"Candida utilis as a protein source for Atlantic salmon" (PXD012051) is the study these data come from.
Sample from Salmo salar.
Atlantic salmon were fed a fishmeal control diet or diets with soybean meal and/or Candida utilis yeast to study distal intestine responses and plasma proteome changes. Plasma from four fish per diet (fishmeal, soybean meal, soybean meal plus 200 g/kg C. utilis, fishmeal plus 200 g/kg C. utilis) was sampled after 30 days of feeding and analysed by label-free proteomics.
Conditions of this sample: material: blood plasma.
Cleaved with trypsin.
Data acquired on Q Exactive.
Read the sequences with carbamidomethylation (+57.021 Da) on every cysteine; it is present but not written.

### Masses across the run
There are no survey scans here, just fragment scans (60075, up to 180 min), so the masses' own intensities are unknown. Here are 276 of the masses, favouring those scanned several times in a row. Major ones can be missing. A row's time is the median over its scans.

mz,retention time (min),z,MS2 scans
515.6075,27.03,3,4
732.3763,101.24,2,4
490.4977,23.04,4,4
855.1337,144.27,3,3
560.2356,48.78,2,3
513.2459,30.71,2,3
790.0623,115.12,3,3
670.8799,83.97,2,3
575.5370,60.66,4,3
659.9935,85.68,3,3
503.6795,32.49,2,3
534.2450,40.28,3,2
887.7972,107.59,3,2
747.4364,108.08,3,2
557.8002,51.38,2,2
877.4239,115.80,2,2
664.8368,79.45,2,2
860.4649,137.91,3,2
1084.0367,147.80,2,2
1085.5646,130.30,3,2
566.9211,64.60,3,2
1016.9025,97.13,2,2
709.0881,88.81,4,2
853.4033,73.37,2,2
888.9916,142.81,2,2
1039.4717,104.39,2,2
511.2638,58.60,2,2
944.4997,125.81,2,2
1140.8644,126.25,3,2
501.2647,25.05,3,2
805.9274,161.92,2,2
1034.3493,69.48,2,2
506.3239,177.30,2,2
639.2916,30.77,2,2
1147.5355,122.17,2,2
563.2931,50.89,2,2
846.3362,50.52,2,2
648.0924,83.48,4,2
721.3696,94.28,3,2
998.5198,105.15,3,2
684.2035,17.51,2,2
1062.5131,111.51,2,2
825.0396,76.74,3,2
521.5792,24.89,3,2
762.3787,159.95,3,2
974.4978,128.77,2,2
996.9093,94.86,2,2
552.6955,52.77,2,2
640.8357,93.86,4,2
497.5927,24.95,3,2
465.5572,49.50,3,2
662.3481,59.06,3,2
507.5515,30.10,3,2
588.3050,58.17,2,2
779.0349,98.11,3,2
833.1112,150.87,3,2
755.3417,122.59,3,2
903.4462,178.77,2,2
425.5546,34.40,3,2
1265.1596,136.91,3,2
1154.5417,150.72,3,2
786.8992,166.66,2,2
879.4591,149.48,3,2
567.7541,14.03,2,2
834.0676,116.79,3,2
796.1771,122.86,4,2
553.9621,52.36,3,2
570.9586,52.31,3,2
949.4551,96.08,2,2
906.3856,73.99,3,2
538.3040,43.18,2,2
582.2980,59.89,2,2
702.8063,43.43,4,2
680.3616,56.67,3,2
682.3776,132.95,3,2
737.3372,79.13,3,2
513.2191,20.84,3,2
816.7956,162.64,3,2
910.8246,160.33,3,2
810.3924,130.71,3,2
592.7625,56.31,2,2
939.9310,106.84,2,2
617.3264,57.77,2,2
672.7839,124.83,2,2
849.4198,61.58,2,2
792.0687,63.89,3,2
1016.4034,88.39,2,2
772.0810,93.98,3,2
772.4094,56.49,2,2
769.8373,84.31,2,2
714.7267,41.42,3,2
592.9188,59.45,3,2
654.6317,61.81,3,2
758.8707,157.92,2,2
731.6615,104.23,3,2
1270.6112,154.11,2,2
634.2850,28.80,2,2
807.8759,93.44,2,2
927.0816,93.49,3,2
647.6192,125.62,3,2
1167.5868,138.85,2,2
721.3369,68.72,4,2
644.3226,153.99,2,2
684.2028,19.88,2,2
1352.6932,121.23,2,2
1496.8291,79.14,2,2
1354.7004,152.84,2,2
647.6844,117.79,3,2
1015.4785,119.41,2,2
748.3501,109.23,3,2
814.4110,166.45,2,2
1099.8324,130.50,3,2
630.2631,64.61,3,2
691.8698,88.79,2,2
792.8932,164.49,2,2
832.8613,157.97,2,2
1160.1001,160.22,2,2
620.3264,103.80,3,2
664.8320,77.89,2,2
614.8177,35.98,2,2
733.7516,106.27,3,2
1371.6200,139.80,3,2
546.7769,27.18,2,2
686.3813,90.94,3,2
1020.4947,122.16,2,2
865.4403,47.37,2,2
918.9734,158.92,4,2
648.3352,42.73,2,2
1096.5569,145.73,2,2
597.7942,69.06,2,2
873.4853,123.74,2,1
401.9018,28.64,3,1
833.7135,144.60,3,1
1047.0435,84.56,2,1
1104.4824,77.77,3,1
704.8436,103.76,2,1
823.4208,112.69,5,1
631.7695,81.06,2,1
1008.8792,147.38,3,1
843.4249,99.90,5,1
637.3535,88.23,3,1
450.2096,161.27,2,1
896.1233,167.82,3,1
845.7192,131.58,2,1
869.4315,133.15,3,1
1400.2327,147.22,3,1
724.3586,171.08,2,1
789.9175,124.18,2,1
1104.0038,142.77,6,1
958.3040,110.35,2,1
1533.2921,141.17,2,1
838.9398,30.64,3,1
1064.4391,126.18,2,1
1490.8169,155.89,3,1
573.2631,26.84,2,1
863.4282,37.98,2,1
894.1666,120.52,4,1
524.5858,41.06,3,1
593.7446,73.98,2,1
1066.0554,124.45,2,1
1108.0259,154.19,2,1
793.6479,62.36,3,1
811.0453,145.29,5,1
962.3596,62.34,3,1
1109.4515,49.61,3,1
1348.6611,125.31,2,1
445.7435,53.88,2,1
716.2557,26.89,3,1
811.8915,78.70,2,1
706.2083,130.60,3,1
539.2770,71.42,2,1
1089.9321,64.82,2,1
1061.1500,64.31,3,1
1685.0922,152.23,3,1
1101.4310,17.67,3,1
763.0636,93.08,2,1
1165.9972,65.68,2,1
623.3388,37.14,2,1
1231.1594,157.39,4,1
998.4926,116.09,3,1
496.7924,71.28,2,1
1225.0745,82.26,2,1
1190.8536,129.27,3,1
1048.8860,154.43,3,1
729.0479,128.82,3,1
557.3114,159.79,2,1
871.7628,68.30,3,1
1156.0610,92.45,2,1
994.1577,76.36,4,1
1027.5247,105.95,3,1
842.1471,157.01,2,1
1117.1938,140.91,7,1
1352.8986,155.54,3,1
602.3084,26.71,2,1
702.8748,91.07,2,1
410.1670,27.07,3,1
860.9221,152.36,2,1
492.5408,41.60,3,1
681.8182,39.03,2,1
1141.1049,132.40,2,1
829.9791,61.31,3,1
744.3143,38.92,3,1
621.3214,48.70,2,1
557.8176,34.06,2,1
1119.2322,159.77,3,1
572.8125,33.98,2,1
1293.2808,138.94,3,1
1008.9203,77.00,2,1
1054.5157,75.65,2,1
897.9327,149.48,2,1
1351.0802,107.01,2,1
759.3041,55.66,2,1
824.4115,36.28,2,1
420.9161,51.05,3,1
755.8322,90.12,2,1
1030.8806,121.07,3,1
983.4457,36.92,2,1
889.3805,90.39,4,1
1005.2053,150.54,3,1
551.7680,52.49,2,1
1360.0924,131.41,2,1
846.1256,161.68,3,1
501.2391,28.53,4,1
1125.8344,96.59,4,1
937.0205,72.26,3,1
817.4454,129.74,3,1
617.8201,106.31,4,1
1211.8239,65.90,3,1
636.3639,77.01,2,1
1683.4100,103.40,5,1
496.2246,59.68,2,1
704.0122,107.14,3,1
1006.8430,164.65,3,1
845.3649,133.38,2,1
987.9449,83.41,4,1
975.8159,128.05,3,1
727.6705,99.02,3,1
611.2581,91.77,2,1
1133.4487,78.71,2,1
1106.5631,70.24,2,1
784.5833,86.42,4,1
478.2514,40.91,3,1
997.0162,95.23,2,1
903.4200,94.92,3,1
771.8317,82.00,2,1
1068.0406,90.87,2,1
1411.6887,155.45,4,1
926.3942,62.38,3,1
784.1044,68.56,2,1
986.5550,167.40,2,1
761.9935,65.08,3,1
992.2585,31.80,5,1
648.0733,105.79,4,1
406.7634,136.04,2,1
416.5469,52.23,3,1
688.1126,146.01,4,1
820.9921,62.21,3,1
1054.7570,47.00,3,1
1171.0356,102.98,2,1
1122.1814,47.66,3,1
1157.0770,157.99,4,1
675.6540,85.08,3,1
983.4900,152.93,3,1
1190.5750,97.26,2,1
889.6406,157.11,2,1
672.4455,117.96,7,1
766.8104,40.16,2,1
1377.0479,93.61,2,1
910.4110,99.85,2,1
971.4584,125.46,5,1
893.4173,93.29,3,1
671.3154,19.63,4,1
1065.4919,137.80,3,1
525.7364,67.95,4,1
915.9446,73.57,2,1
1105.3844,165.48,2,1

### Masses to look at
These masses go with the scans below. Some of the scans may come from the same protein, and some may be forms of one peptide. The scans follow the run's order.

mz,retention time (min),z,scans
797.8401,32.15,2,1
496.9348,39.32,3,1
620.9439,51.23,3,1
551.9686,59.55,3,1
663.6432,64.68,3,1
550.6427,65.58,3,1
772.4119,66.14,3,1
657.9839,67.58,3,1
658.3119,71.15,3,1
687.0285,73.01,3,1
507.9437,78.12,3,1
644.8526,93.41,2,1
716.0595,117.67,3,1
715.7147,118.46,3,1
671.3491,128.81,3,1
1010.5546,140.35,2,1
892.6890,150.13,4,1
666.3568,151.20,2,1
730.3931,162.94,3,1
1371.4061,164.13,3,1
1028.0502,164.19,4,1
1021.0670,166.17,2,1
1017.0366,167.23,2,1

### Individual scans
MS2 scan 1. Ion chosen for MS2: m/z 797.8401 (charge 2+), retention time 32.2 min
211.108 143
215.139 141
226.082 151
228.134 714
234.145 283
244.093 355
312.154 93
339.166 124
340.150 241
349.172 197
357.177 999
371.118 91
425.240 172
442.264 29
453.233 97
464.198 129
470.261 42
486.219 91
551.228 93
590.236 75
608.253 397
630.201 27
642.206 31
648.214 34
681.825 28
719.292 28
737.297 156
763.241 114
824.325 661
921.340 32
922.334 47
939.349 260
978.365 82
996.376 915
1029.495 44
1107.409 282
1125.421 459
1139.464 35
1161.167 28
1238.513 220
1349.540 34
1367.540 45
Fragment ions: 234.145 y2 +SK | 349.172 y3 +D | 464.198 y4 +D | 551.228 y5 +S | 608.253 y6 +G | 737.297 y7 +E | 824.325 y8 +S | 939.349 y9 +N(deam) | 996.376 y10 +G | 1125.421 y11 +E | 1367.540 y13 +EL | 228.134 b2 +IN | 357.177 b3 +E | 470.261 b4 +L | 590.236 y6-18 | 921.340 y9-18 | 922.334 y9-17 | 978.365 y10-18 | 1107.409 y11-18 | 1349.540 y13-18 | 211.108 b2-17 | 339.166 b3-18 | 340.150 b3-17 | 453.233 b4-17 | 442.264 a4 | 226.082 NE-18 internal | 244.093 NE internal | 486.219 NELE internal
Peptide call: INELEGN(deam)SEGSDDSK, 0.99

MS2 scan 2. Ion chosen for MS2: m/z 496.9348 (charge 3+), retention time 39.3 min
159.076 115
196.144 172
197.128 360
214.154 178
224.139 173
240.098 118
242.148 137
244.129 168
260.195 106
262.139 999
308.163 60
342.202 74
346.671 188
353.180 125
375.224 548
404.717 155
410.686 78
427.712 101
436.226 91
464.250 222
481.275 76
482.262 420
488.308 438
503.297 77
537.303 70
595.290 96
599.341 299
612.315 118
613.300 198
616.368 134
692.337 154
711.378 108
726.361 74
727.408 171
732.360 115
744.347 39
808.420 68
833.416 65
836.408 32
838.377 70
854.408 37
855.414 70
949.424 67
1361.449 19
Fragment ions: 262.139 y2 +DK | 375.224 y3 +I | 488.308 y4 +L | 616.368 y5 +Q | 242.148 b2 +QL | 244.129 y2-18 | 599.341 y5-17 | 224.139 b2-18 | 481.275 b4-18 | 482.262 b4-17 | 612.315 b5-18 | 613.300 b5-17 | 726.361 b6-18 | 854.408 b7-18 | 427.712 b7-18(2+) | 214.154 a2 | 342.202 LID internal | 855.414 b7-18 iso1
Peptide call: QLKEMNQQLIDK as its M+1 isotope, 0.90

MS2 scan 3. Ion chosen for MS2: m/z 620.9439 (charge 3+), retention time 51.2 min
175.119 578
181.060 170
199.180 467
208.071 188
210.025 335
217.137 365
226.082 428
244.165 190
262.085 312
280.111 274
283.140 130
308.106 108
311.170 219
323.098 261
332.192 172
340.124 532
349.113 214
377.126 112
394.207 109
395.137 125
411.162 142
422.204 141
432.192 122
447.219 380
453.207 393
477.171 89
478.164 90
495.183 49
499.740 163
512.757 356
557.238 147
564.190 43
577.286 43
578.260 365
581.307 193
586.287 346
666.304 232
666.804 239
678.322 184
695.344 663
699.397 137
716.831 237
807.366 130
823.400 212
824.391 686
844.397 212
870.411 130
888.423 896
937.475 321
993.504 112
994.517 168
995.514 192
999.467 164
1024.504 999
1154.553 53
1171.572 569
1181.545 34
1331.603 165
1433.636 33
Fragment ions: 175.119 y1 +R | 453.207 y3 +YD | 581.307 y4 +K | 695.344 y5 +N | 824.391 y6 +E | 937.475 y7 +L | 1024.504 y8 +S | 512.757 y8(2+) | 1171.572 y9 +F | 586.287 y9(2+) | 1331.603 y10 +C | 666.304 y10(2+) | 716.831 y11(2+) +T | 678.322 y5-17 | 807.366 y6-17 | 1154.553 y9-17 | 577.286 y9-18(2+) | 226.082 b2-18 | 340.124 b3-18 | 411.162 b4-18 | 262.085 TC internal | 280.111 CF-28 internal | 308.106 CF internal | 377.126 CFS-18 internal | 395.137 CFS internal | 666.804 y10(2+) iso1
Peptide call: ENNATCFSLENKYDR, 0.99

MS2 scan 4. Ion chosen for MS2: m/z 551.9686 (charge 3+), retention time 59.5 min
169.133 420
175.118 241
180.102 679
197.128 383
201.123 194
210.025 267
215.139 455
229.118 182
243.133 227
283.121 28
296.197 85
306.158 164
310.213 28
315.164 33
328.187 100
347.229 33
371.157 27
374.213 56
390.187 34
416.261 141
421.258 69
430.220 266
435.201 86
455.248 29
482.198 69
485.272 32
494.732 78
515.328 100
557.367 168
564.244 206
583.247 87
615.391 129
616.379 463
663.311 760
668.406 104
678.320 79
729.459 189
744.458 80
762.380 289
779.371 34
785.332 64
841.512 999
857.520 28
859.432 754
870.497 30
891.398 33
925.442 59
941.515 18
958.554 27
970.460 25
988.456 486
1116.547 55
Fragment ions: 175.118 y1 +R | 416.261 y3 +LQ | 515.328 y4 +V | 616.379 y5 +T | 729.459 y6 +I | 857.520 y7 +Q | 958.554 y8 +T | 482.198 b4 | 583.247 b5 +T | 925.442 b8 +LTQ | 283.121 b5-18(2+) | 678.320 b6-18 | 779.371 b7-18 | 390.187 b7-18(2+)
Peptide call: HSQETLTQITVLQR, 0.99

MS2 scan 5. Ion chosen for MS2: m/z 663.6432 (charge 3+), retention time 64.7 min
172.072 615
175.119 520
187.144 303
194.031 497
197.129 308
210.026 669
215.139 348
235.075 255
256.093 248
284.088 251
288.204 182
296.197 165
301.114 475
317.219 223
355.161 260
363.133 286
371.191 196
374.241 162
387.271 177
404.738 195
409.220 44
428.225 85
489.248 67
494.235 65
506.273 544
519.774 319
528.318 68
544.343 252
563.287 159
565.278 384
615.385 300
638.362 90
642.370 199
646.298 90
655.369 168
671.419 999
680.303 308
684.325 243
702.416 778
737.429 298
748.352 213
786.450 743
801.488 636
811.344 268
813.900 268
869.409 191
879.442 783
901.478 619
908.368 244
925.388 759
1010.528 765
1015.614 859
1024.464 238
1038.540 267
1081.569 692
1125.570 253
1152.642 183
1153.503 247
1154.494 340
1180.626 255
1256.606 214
Fragment ions: 175.119 y1 +R | 288.204 y2 +L | 387.271 y3 +V | 671.419 y6 +GNL | 786.450 y7 +N(deam) | 901.478 y8 +D | 1038.540 y9 +H | 519.774 y9(2+) | 1125.570 y10 +S | 563.287 y10(2+) | 1256.606 y11 +M | 813.900 y14(2+) +LEQ | 235.075 b2 +M(ox)S | 363.133 b3 +Q | 684.325 y12-17(2+) | 748.352 y13-18(2+) | 869.409 y15-17(2+) | 371.191 QLE internal
Peptide call: M(ox)SQLEQMSHDN(deam)GNLVLR, 0.95

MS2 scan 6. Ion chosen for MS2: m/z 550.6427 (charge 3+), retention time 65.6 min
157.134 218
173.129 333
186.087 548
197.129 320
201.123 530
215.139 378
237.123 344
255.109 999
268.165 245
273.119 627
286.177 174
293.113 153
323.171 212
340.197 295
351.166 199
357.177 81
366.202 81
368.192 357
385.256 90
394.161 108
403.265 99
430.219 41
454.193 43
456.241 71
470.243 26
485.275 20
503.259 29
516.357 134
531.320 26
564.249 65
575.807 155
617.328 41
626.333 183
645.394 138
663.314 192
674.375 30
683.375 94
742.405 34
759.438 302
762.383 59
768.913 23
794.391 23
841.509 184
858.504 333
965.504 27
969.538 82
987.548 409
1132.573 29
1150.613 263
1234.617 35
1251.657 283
Fragment ions: 403.265 y3 +QKK | 516.357 y4 +L | 645.394 y5 +E | 759.438 y6 +N | 858.504 y7 +V | 987.548 y8 +E | 1150.613 y9 +Y | 575.807 y9(2+) | 1251.657 y10 +T | 626.333 y10(2+) | 768.913 y13(2+) +TAL | 215.139 b2 +IT | 286.177 b3 +A | 385.256 y3-18 | 742.405 y6-17 | 969.538 y8-18 | 485.275 y8-18(2+) | 617.328 y10-18(2+) | 197.129 b2-18 | 268.165 b3-18 | 357.177 NEL internal | 394.161 TYE internal
Peptide call: ITALTYEVNELQKK, 0.99

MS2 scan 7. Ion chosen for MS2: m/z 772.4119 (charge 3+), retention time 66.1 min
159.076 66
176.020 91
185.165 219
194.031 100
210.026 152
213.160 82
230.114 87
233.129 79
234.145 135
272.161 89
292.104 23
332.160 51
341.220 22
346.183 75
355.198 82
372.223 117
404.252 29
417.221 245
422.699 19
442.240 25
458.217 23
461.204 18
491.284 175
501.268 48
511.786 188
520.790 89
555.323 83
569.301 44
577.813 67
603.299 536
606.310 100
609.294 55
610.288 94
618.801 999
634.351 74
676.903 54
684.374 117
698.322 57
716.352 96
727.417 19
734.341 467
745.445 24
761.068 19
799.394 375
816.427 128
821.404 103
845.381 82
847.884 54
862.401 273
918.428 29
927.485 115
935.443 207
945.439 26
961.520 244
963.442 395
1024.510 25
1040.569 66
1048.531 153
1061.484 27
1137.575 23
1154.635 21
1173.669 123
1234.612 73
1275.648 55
Fragment ions: 234.145 y2 +SK | 404.252 y4 +GI | 491.284 y5 +S | 606.310 y6 +N(deam) | 821.404 y8 +SQ | 935.443 y9 +N | 1048.531 y10 +L | 1275.648 y12 +NL | 816.427 y15(2+) +DKI | 442.240 b4 | 555.323 b5 +L | 684.374 b6 +E | 799.394 b7 +D | 927.485 b8 +K | 1040.569 b9 +I | 520.790 b9(2+) | 1154.635 b10 +N | 577.813 b10(2+) | 634.351 b11(2+) +L | 716.352 y7-18 | 918.428 y9-17 | 511.786 b9-18(2+) | 1137.575 b10-17 | 569.301 b10-17(2+) | 341.220 INL internal
Peptide call: VRGELEDKINLLNSQN(deam)SGISK, 0.98

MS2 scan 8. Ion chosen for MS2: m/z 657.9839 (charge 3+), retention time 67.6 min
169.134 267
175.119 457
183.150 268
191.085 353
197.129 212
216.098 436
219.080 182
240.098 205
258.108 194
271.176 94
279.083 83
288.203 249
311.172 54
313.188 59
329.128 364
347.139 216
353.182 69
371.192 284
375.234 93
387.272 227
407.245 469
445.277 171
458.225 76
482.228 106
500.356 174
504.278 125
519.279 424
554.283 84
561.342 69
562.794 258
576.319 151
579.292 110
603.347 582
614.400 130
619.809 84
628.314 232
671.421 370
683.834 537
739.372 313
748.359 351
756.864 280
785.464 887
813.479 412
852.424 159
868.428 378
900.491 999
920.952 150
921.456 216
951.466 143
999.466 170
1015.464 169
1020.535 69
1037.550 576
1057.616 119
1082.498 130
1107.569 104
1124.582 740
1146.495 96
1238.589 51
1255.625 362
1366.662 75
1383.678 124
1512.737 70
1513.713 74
Relative to scan 5, the neutral mass is about 16.98 Da lighter. Recurring here: that scan's y1, y2, y3 and y6.
Fragment ions: 175.119 y1 +R | 288.203 y2 +L | 387.272 y3 +V | 500.356 y4 +L | 614.400 y5 +N | 671.421 y6 +G | 785.464 y7 +N | 900.491 y8 +D | 1037.550 y9 +H | 519.279 y9(2+) | 1124.582 y10 +S | 562.794 y10(2+) | 1255.625 y11 +M | 628.314 y11(2+) | 1383.678 y12 +Q | 1512.737 y13 +E | 756.864 y13(2+) | 920.952 y16(2+) +SQL | 219.080 b2 +MS | 347.139 b3 +Q | 271.176 y2-17 | 554.283 y10-17(2+) | 1238.589 y11-17 | 1366.662 y12-17 | 683.834 y12-17(2+) | 748.359 y13-17(2+) | 868.428 y15-18(2+) | 329.128 b3-18 | 191.085 a2 | 216.098 SQ internal | 240.098 EQ-18 internal | 258.108 EQ internal | 353.182 QLE-18 internal | 371.192 QLE internal | 458.225 SQLE internal | 921.456 y16(2+) iso1
Peptide call: MSQLEQMSHDNGNLVLR, 0.99
Likely co-fragmented peptide: VAM(ox)MEYMAQVK, 2+, precursor 658.81. Ions: 445.277 y4 | 576.319 y5 | 999.466 y8 | 1146.495 y9

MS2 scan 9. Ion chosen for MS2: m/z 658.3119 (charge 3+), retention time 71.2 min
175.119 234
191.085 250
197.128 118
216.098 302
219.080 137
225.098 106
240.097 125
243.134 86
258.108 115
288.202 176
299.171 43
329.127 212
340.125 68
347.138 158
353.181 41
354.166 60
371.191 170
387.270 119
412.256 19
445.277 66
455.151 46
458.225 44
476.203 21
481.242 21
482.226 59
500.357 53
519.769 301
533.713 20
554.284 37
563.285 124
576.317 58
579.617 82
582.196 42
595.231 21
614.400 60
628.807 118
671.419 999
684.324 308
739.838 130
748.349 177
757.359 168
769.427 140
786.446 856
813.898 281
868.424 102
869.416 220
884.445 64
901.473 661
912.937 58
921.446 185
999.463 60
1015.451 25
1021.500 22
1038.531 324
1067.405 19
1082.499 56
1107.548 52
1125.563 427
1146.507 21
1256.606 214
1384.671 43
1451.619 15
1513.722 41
Against scan 8, the neutral mass is about 0.98 Da heavier. Recurring here: scan 8's b2, b3, y1, y2, y3, y4, y5 and y6. Shifted by that mass, divided by the ion's charge: that scan's y7 to 786.446, y8 to 901.473, y9 to 1038.531, y9(2+) to 519.769, y10 to 1125.563.
Fragment ions: 175.119 y1 +R | 288.202 y2 +L | 387.270 y3 +V | 500.357 y4 +L | 614.400 y5 +N | 671.419 y6 +G | 786.446 y7 +N(deam) | 901.473 y8 +D | 1038.531 y9 +H | 519.769 y9(2+) | 1125.563 y10 +S | 563.285 y10(2+) | 1256.606 y11 +M | 628.807 y11(2+) | 1384.671 y12 +Q | 757.359 y13(2+) +E | 813.898 y14(2+) +L | 921.446 y16(2+) +SQ | 219.080 b2 +MS | 347.138 b3 +Q | 769.427 y7-17 | 884.445 y8-17 | 1021.500 y9-17 | 1107.548 y10-18 | 554.284 y10-18(2+) | 684.324 y12-17(2+) | 748.349 y13-18(2+) | 869.416 y15-17(2+) | 912.937 y16-17(2+) | 329.127 b3-18 | 191.085 a2 | 216.098 SQ internal | 225.098 SH internal | 240.097 EQ-18 internal | 243.134 LE internal | 258.108 EQ internal | 340.125 SHD internal | 353.181 QLE-18 internal | 371.191 QLE internal | 455.151 SHDN(deam) internal | 458.225 SQLE internal
Peptide call: MSQLEQMSHDN(deam)GNLVLR, 0.99

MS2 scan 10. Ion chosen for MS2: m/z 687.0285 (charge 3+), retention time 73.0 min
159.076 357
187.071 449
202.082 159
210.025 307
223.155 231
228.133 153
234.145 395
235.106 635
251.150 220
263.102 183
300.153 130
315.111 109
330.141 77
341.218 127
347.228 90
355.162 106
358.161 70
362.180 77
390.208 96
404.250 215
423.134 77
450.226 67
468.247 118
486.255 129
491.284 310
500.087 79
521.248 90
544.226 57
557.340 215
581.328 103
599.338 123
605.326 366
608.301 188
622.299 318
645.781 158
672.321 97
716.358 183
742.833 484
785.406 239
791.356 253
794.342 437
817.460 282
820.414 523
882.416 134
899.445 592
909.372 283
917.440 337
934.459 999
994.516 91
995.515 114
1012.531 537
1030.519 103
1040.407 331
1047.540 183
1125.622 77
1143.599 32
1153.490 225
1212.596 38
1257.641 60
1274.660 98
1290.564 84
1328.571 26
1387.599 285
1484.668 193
Against scan 7, the neutral mass is about 256.15 Da lighter. Shared peaks include scan 7's y2, y4 and y5.
Fragment ions: 234.145 y2 +SK | 347.228 y3 +I | 404.250 y4 +G | 491.284 y5 +S | 605.326 y6 +N | 820.414 y8 +SQ | 934.459 y9 +N | 1047.540 y10 +L | 1274.660 y12 +NL | 187.071 b2 +GE | 300.153 b3 +L | 544.226 b5 +ED | 672.321 b6 +K | 785.406 b7 +I | 899.445 b8 +N | 450.226 b8(2+) | 1012.531 b9 +L | 1125.622 b10 +L | 716.358 y7-17 | 917.440 y9-17 | 1030.519 y10-17 | 1143.599 y11-17 | 1257.641 y12-17 | 882.416 b8-17 | 994.516 b9-18 | 995.515 b9-17 | 159.076 a2 | 202.082 NS internal | 228.133 IN internal | 330.141 NSQ internal | 341.218 INL internal | 358.161 LED internal | 486.255 LEDK internal
Peptide call: GELEDKINLLNSQNSGISK, 0.99

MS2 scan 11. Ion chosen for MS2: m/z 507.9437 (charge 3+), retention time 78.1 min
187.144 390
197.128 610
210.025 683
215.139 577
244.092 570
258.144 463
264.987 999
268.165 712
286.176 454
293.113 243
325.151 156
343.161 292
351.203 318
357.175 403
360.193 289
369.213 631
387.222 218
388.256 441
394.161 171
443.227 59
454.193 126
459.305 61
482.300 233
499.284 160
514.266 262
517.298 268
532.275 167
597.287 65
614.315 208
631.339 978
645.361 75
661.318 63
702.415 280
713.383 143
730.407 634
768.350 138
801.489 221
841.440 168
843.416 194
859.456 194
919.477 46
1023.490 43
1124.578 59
Compared with scan 6, this peptide measures about 128.10 Da lighter. The peaks in common include that scan's b2 and b3. Shifted by that mass: that scan's y4 to 388.256 (y3 here), y5 to 517.298 (y4 here), y6 to 631.339 (y5 here), y7 to 730.407 (y6 here), y8 to 859.456 (y7 here).
Fragment ions: 388.256 y3 +LQK | 517.298 y4 +E | 631.339 y5 +N | 730.407 y6 +V | 859.456 y7 +E | 215.139 b2 +IT | 286.176 b3 +A | 258.144 y2-17 | 499.284 y4-18 | 614.315 y5-17 | 713.383 y6-17 | 841.440 y7-18 | 197.128 b2-18 | 268.165 b3-18 | 482.300 b5-18 | 645.361 b6-18 | 187.144 a2 | 244.092 NE internal | 293.113 YE internal | 325.151 EVN-18 internal | 343.161 EVN internal | 357.175 NEL internal | 387.222 TALT internal | 394.161 TYE internal
Peptide call: ITALTYEVNELQK, 0.99

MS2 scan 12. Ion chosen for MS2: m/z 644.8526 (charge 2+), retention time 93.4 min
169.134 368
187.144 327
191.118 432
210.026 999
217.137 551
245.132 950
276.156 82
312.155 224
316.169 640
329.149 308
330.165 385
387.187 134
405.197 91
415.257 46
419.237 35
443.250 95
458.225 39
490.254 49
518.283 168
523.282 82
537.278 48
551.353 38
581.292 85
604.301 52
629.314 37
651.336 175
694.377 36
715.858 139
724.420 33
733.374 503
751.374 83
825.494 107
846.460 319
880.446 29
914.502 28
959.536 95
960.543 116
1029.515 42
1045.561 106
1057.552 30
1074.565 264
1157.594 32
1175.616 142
Fragment ions: 276.156 y2 +EK | 405.197 y3 +E | 518.283 y4 +L | 733.374 y6 +SQ | 846.460 y7 +L | 959.536 y8 +L | 1074.565 y9 +D | 1175.616 y10 +T | 330.165 b3 +ITD | 443.250 b4 +L | 387.187 y3-18 | 629.314 y5-17 | 1057.552 y9-17 | 1157.594 y10-18 | 312.155 b3-18 | 187.144 a2 | 415.257 a4 | 458.225 SQLE internal
Peptide call: ITDLLSQLEEK, 0.99

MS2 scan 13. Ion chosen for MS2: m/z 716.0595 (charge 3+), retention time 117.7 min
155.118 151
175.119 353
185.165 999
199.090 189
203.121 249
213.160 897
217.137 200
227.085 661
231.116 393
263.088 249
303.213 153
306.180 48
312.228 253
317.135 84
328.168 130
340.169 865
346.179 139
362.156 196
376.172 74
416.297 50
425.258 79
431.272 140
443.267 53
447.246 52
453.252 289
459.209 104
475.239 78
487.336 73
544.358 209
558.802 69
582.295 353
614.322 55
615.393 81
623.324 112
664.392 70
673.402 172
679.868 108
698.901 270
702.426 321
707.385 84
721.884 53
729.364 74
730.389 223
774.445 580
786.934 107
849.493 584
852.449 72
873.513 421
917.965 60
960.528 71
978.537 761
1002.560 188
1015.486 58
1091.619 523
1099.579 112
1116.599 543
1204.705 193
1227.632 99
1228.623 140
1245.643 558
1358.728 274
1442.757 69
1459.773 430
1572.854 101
Fragment ions: 175.119 y1 +R | 303.213 y2 +K | 431.272 y3 +Q | 544.358 y4 +L | 673.402 y5 +E | 774.445 y6 +T | 873.513 y7 +V | 1002.560 y8 +E | 1116.599 y9 +N | 558.802 y9(2+) | 1245.643 y10 +E | 623.324 y10(2+) | 1358.728 y11 +L | 679.868 y11(2+) | 1459.773 y12 +T | 730.389 y12(2+) | 1572.854 y13 +I | 786.934 y13(2+) | 852.449 y14(2+) +M | 917.965 y15(2+) +M | 213.160 b2 +IV | 312.228 b3 +V | 443.267 b4 +M | 1099.579 y9-17 | 1227.632 y10-18 | 1228.623 y10-17 | 614.322 y10-18(2+) | 1442.757 y12-17 | 721.884 y12-17(2+) | 425.258 b4-18 | 185.165 a2 | 203.121 VM-28 internal | 231.116 VM internal | 263.088 MM internal | 328.168 MIT-18 internal | 346.179 MIT internal | 362.156 VMM internal | 376.172 MMI internal | 459.209 EVTE internal | 475.239 VMMI internal
Peptide call: IVVMMITLENEVTELQKR, 0.99

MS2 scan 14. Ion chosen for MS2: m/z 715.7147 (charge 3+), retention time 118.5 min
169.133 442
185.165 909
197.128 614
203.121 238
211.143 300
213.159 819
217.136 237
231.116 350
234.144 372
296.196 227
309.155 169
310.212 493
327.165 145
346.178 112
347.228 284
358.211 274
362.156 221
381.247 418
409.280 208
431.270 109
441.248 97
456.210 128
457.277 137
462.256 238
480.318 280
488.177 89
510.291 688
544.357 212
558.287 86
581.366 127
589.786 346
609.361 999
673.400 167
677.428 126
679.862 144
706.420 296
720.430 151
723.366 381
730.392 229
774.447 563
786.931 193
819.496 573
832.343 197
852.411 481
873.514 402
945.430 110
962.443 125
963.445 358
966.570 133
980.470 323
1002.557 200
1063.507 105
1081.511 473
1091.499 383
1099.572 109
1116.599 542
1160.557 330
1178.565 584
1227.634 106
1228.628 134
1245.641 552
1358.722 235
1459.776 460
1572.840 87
Fragment ions: -
Peptide call: not identified

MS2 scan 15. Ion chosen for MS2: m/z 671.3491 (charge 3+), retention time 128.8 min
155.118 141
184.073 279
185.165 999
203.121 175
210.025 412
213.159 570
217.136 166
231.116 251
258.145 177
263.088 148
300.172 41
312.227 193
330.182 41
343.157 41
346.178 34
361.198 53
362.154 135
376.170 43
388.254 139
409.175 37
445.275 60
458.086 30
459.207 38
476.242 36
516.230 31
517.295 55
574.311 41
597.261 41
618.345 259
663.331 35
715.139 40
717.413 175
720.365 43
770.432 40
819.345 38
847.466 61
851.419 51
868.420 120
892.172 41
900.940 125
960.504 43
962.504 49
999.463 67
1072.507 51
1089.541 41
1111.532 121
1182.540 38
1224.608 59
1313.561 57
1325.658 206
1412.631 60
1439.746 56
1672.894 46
Relative to scan 13, this peptide measures about 134.13 Da lighter. Shared peaks include that scan's b2 and b3. Shifted by that mass, divided by the ion's charge: that scan's y10 to 1111.532 (y9 here), y11 to 1224.608 (y10 here), y12 to 1325.658 (y11 here), y12(2+) to 663.331 (y11(2+) here).
Fragment ions: 388.254 y3 +LQK | 517.295 y4 +E | 618.345 y5 +T | 717.413 y6 +V | 960.504 y8 +NE | 1111.532 y9 +E(na) | 1224.608 y10 +L | 1325.658 y11 +T | 663.331 y11(2+) | 213.159 b2 +IV | 312.227 b3 +V | 574.311 b5 +MM | 258.145 y2-17 | 770.432 b7-18 | 185.165 a2 | 203.121 VM-28 internal | 231.116 VM internal | 263.088 MM internal | 330.182 VVM internal | 346.178 MIT internal | 362.154 VMM internal | 376.170 MMI internal | 459.207 EVTE internal
Peptide call: IVVMMITLENEVTELQK and a sodium ion in place of a proton (+21.982 Da), position not fixed by the fragments, 0.90

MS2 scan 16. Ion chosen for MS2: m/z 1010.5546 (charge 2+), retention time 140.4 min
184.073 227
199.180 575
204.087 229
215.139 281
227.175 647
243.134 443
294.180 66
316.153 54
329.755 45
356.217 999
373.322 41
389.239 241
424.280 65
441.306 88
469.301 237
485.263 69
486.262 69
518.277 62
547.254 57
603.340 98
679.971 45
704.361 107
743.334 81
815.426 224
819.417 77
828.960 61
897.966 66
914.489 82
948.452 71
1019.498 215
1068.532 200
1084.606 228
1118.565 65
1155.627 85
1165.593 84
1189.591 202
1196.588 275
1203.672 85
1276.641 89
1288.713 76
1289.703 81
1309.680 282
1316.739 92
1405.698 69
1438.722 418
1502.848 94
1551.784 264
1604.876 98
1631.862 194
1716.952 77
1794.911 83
Fragment ions: -
Peptide call: unidentified

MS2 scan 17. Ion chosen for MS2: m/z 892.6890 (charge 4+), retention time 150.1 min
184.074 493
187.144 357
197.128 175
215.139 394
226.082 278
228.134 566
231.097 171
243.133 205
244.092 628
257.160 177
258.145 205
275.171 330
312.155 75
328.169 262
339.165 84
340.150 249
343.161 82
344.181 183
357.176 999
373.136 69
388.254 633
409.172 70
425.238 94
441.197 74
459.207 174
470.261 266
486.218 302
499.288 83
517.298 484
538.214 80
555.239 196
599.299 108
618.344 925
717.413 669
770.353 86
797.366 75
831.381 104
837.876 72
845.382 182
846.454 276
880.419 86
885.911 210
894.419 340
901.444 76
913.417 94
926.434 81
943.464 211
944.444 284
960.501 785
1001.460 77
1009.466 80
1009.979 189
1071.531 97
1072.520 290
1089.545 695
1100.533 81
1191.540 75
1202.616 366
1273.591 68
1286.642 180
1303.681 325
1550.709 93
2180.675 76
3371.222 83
Fragment ions: 275.171 y2 +QK | 388.254 y3 +L | 517.298 y4 +E | 618.344 y5 +T | 717.413 y6 +V | 846.454 y7 +E | 960.501 y8 +N | 1089.545 y9 +E | 1202.616 y10 +L | 1303.681 y11 +T | 228.134 b2 +IN | 357.176 b3 +E | 470.261 b4 +L | 599.299 b5 +E | 894.419 b17(2+) | 1009.466 b19(2+) +VM | 257.160 y2-18 | 258.145 y2-17 | 499.288 y4-18 | 943.464 y8-17 | 1071.531 y9-18 | 1072.520 y9-17 | 1286.642 y11-17 | 339.165 b3-18 | 340.150 b3-17 | 885.911 b17-17(2+) | 187.144 IT-28 internal | 197.128 IT-18 internal | 215.139 IT internal | 226.082 NE-18 internal | 231.097 TE internal | 243.133 EL internal | 244.092 NE internal | 343.161 NEV internal | 344.181 TLE internal | 373.136 ENE internal | 459.207 EVTE internal | 486.218 NELE internal
Peptide call: INELEGNSEGSDDSKIVVMMITLENEVTELQK as its M+3 isotope, 0.80; or INELEGN(deam)SEGSDDSKIVVMMITLENEVTELQK as its M+2 isotope, 0.15

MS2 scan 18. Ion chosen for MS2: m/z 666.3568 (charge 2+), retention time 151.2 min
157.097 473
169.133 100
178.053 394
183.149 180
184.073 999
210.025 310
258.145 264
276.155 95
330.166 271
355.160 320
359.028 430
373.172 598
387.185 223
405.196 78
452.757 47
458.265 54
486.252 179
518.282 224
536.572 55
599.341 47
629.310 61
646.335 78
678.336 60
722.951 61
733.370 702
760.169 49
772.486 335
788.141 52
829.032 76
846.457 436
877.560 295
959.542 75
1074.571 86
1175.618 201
Relative to scan 12, this peptide measures about 43.01 Da heavier. Shared peaks include that scan's y2, y3, y4, y6, y7, y8, y9 and y10. Moved by the same mass: scan 12's b3 to 373.172, b4 to 486.252.
Fragment ions: 276.155 y2 +EK | 405.196 y3 +E | 518.282 y4 +L | 646.335 y5 +Q | 733.370 y6 +S | 846.457 y7 +L | 959.542 y8 +L | 1074.571 y9 +D | 1175.618 y10 +T | 157.097 b1 +(carb)-I | 258.145 b2 +T | 373.172 b3 +D | 486.252 b4 +L | 599.341 b5 +L | 387.185 y3-18 | 629.310 y5-17 | 355.160 b3-18 | 330.166 TDL internal
Peptide call: (carb)-ITDLLSQLEEK, 0.90

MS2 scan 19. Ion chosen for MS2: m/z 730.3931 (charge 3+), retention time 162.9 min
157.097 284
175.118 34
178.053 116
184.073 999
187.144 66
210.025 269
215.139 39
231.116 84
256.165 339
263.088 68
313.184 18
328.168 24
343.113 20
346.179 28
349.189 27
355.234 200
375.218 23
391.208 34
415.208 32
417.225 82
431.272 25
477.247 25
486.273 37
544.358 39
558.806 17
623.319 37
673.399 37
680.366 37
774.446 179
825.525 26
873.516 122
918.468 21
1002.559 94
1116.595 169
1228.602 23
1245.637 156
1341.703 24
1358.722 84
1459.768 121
Compared with scan 13, the neutral mass is about 43.00 Da heavier. Recurring here: that scan's y7, y8, y9, y9(2+), y10, y10(2+), y11 and y12. Moved by the same mass: that scan's b2 to 256.165, b3 to 355.234, b4 to 486.273.
Fragment ions: 175.118 y1 +R | 431.272 y3 +QK | 544.358 y4 +L | 673.399 y5 +E | 774.446 y6 +T | 873.516 y7 +V | 1002.559 y8 +E | 1116.595 y9 +N | 558.806 y9(2+) | 1245.637 y10 +E | 623.319 y10(2+) | 1358.722 y11 +L | 1459.768 y12 +T | 157.097 b1 +(carb)-I | 256.165 b2 +V | 355.234 b3 +V | 486.273 b4 +M | 1228.602 y10-17 | 1341.703 y11-17 | 187.144 IT-28 internal | 215.139 IT internal | 231.116 VM internal | 263.088 MM internal | 328.168 MIT-18 internal | 346.179 MIT internal
Peptide call: (carb)-IVVMMITLENEVTELQKR, 0.90

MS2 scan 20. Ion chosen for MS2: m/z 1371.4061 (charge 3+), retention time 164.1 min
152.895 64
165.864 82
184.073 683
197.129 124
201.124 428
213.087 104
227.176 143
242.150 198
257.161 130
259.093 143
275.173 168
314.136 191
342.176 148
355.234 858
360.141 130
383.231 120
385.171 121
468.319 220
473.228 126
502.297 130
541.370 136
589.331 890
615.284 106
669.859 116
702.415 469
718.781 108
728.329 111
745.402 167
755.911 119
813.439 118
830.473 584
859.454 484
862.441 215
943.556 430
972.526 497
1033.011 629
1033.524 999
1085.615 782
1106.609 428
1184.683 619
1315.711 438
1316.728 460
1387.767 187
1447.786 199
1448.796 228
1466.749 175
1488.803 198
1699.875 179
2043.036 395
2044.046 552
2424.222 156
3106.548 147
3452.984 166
Fragment ions: 275.173 y2 +QK | 502.297 y4 +NL | 589.331 y5 +S | 702.415 y6 +I | 830.473 y7 +Q | 943.556 y8 +I | 1447.786 y12 | 227.176 b2 +IL | 355.234 b3 +Q | 468.319 b4 +L | 1466.749 b13 | 257.161 y2-18 | 813.439 y7-17 | 1316.728 y11-17 | 342.176 INN internal | 360.141 TEE internal | 473.228 ELTE internal | 1448.796 y12 iso1
Peptide call: ILQLPDNNTNTELTEEILALQNAINNLYIQISNLQK as its M+3 isotope, 0.80; or ILQLPDNNTNTELTEEILALQN(deam)AINNLYIQISNLQK as its M+2 isotope, 0.05

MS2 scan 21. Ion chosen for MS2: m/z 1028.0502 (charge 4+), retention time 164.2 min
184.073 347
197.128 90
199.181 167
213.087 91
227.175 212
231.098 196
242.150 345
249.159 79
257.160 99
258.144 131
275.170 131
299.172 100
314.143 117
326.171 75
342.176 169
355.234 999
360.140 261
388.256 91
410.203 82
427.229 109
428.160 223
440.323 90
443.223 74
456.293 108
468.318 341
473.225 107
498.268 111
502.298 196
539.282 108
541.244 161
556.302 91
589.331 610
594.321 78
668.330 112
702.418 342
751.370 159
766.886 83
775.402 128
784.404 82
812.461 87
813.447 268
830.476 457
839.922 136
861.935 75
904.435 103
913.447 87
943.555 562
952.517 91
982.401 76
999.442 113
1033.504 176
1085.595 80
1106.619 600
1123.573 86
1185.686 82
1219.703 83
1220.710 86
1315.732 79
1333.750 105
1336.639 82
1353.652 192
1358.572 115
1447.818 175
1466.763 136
Fragment ions: 275.170 y2 +QK | 388.256 y3 +L | 502.298 y4 +N | 589.331 y5 +S | 702.418 y6 +I | 830.476 y7 +Q | 943.555 y8 +I | 1106.619 y9 +Y | 1219.703 y10 +L | 1333.750 y11 +N | 227.175 b2 +IL | 355.234 b3 +Q | 468.318 b4 +L | 1123.573 b10 | 1353.652 b12 +TE | 1466.763 b13 +L | 257.160 y2-18 | 258.144 y2-17 | 812.461 y7-18 | 813.447 y7-17 | 1315.732 y11-18 | 1336.639 b12-17 | 199.181 a2 | 440.323 a4 | 213.087 PD internal | 231.098 TE internal | 242.150 LQ internal | 299.172 NAI internal | 326.171 LPD internal | 342.176 INN internal | 360.140 TEE internal | 427.229 ALQN internal | 443.223 QISN internal | 473.225 ELTE internal | 1220.710 y10 iso1
Peptide call: ILQLPDNNTNTELTEEILALQNAINNLYIQISNLQK, 0.90

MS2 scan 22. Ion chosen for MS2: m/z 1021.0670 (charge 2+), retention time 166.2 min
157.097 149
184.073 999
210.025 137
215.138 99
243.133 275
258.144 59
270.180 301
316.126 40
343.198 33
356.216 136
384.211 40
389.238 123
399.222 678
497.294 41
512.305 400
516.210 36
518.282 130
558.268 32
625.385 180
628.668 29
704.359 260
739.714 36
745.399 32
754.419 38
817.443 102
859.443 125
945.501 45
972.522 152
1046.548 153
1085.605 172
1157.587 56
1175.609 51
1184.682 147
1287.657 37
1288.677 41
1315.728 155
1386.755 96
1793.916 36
Fragment ions: 389.238 y3 +LEK | 518.282 y4 +E | 704.359 y5 +W | 817.443 y6 +I | 945.501 y7 +Q | 1046.548 y8 +T | 157.097 b1 +(carb)-I | 270.180 b2 +L | 399.222 b3 +E | 512.305 b4 +I | 625.385 b5 +I | 258.144 y2-18 | 1157.587 y9-17 | 215.138 LE-28 internal | 243.133 LE internal | 316.126 WE internal | 343.198 LQT internal | 356.216 LEI internal
Peptide call: (carb)-ILEIIELQTQIWELEK, 0.90

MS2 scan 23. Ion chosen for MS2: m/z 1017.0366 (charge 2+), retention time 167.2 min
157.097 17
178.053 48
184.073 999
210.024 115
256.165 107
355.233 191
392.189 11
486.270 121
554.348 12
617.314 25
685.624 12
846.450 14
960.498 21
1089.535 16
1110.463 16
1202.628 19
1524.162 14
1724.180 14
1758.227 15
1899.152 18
Against scan 19, this peptide measures about 156.10 Da lighter. Recurring here: scan 19's b1, b2, b3 and b4. Shifted by that mass: that scan's y8 to 846.450 (y7 here), y9 to 960.498 (y8 here), y10 to 1089.535 (y9 here), y11 to 1202.628 (y10 here).
Fragment ions: 846.450 y7 | 960.498 y8 +N | 1089.535 y9 +E | 1202.628 y10 +L | 157.097 b1 +(carb)-I | 256.165 b2 +V | 355.233 b3 +V | 486.270 b4 +M | 617.314 b5 +M
Peptide call: (carb)-IVVMMITLENEVTELQK, 0.90

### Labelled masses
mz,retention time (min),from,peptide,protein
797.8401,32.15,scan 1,INELEGN(deam)SEGSDDSK,Leucine-rich repeat-containing protein DDB_G0290503 isoform X1 (A0ABM3CUI0)
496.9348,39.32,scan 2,QLKEMNQQLIDK as its M+1 isotope,Leucine-rich repeat-containing protein DDB_G0290503 isoform X1 (A0ABM3CUI0)
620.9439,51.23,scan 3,ENNATCFSLENKYDR,Leucine-rich repeat-containing protein DDB_G0290503 isoform X1 (A0ABM3CUI0)
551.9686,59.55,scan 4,HSQETLTQITVLQR,Leucine-rich repeat-containing protein DDB_G0290503 isoform X1 (A0ABM3CUI0)
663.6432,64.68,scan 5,M(ox)SQLEQMSHDN(deam)GNLVLR,Leucine-rich repeat-containing protein DDB_G0290503 isoform X1 (A0ABM3CUI0)
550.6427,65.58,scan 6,ITALTYEVNELQKK,Leucine-rich repeat-containing protein DDB_G0290503 isoform X1 (A0ABM3CUI0)
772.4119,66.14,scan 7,VRGELEDKINLLNSQN(deam)SGISK,Leucine-rich repeat-containing protein DDB_G0290503 isoform X1 (A0ABM3CUI0)
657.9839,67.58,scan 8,MSQLEQMSHDNGNLVLR,Leucine-rich repeat-containing protein DDB_G0290503 isoform X1 (A0ABM3CUI0)
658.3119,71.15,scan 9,MSQLEQMSHDN(deam)GNLVLR,Leucine-rich repeat-containing protein DDB_G0290503 isoform X1 (A0ABM3CUI0)
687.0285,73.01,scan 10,GELEDKINLLNSQNSGISK,Leucine-rich repeat-containing protein DDB_G0290503 isoform X1 (A0ABM3CUI0)
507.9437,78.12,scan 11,ITALTYEVNELQK,Leucine-rich repeat-containing protein DDB_G0290503 isoform X1 (A0ABM3CUI0)
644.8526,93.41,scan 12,ITDLLSQLEEK,Leucine-rich repeat-containing protein DDB_G0290503 isoform X1 (A0ABM3CUI0)
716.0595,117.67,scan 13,IVVMMITLENEVTELQKR,Leucine-rich repeat-containing protein DDB_G0290503 isoform X1 (A0ABM3CUI0)
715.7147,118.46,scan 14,unknown,-
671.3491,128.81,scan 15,IVVMMITLENEVTELQK + a sodium ion in place of a proton (+21.982 Da) (site open),Leucine-rich repeat-containing protein DDB_G0290503 isoform X1 (A0ABM3CUI0)
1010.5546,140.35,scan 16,unknown,-
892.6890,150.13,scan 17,INELEGNSEGSDDSKIVVMMITLENEVTELQK as its M+3 isotope (uncertain),Leucine-rich repeat-containing protein DDB_G0290503 isoform X1 (A0ABM3CUI0)
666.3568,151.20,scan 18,(carb)-ITDLLSQLEEK,Leucine-rich repeat-containing protein DDB_G0290503 isoform X1 (A0ABM3CUI0)
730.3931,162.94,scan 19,(carb)-IVVMMITLENEVTELQKR,Leucine-rich repeat-containing protein DDB_G0290503 isoform X1 (A0ABM3CUI0)
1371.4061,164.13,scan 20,ILQLPDNNTNTELTEEILALQNAINNLYIQISNLQK as its M+3 isotope (uncertain),Leucine-rich repeat-containing protein DDB_G0290503 isoform X1 (A0ABM3CUI0)
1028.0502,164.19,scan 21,ILQLPDNNTNTELTEEILALQNAINNLYIQISNLQK,Leucine-rich repeat-containing protein DDB_G0290503 isoform X1 (A0ABM3CUI0)
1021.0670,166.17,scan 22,(carb)-ILEIIELQTQIWELEK,Leucine-rich repeat-containing protein DDB_G0290503 isoform X1 (A0ABM3CUI0)
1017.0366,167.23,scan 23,(carb)-IVVMMITLENEVTELQK,Leucine-rich repeat-containing protein DDB_G0290503 isoform X1 (A0ABM3CUI0)

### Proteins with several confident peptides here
- Scans 1, 2, 3, 4, 5, 6, 7, 8, 9, 10, 11, 12, 13, 15, 17, 18, 19, 20, 21, 22 and 23: 15 peptides of Leucine-rich repeat-containing protein DDB_G0290503 isoform X1 (LOC106569441, A0ABM3CUI0). These scans cover residues 149-179, 189-199, 220-235, 238-251, 257-289, 307-354 and 450-485 of its 2322 residues.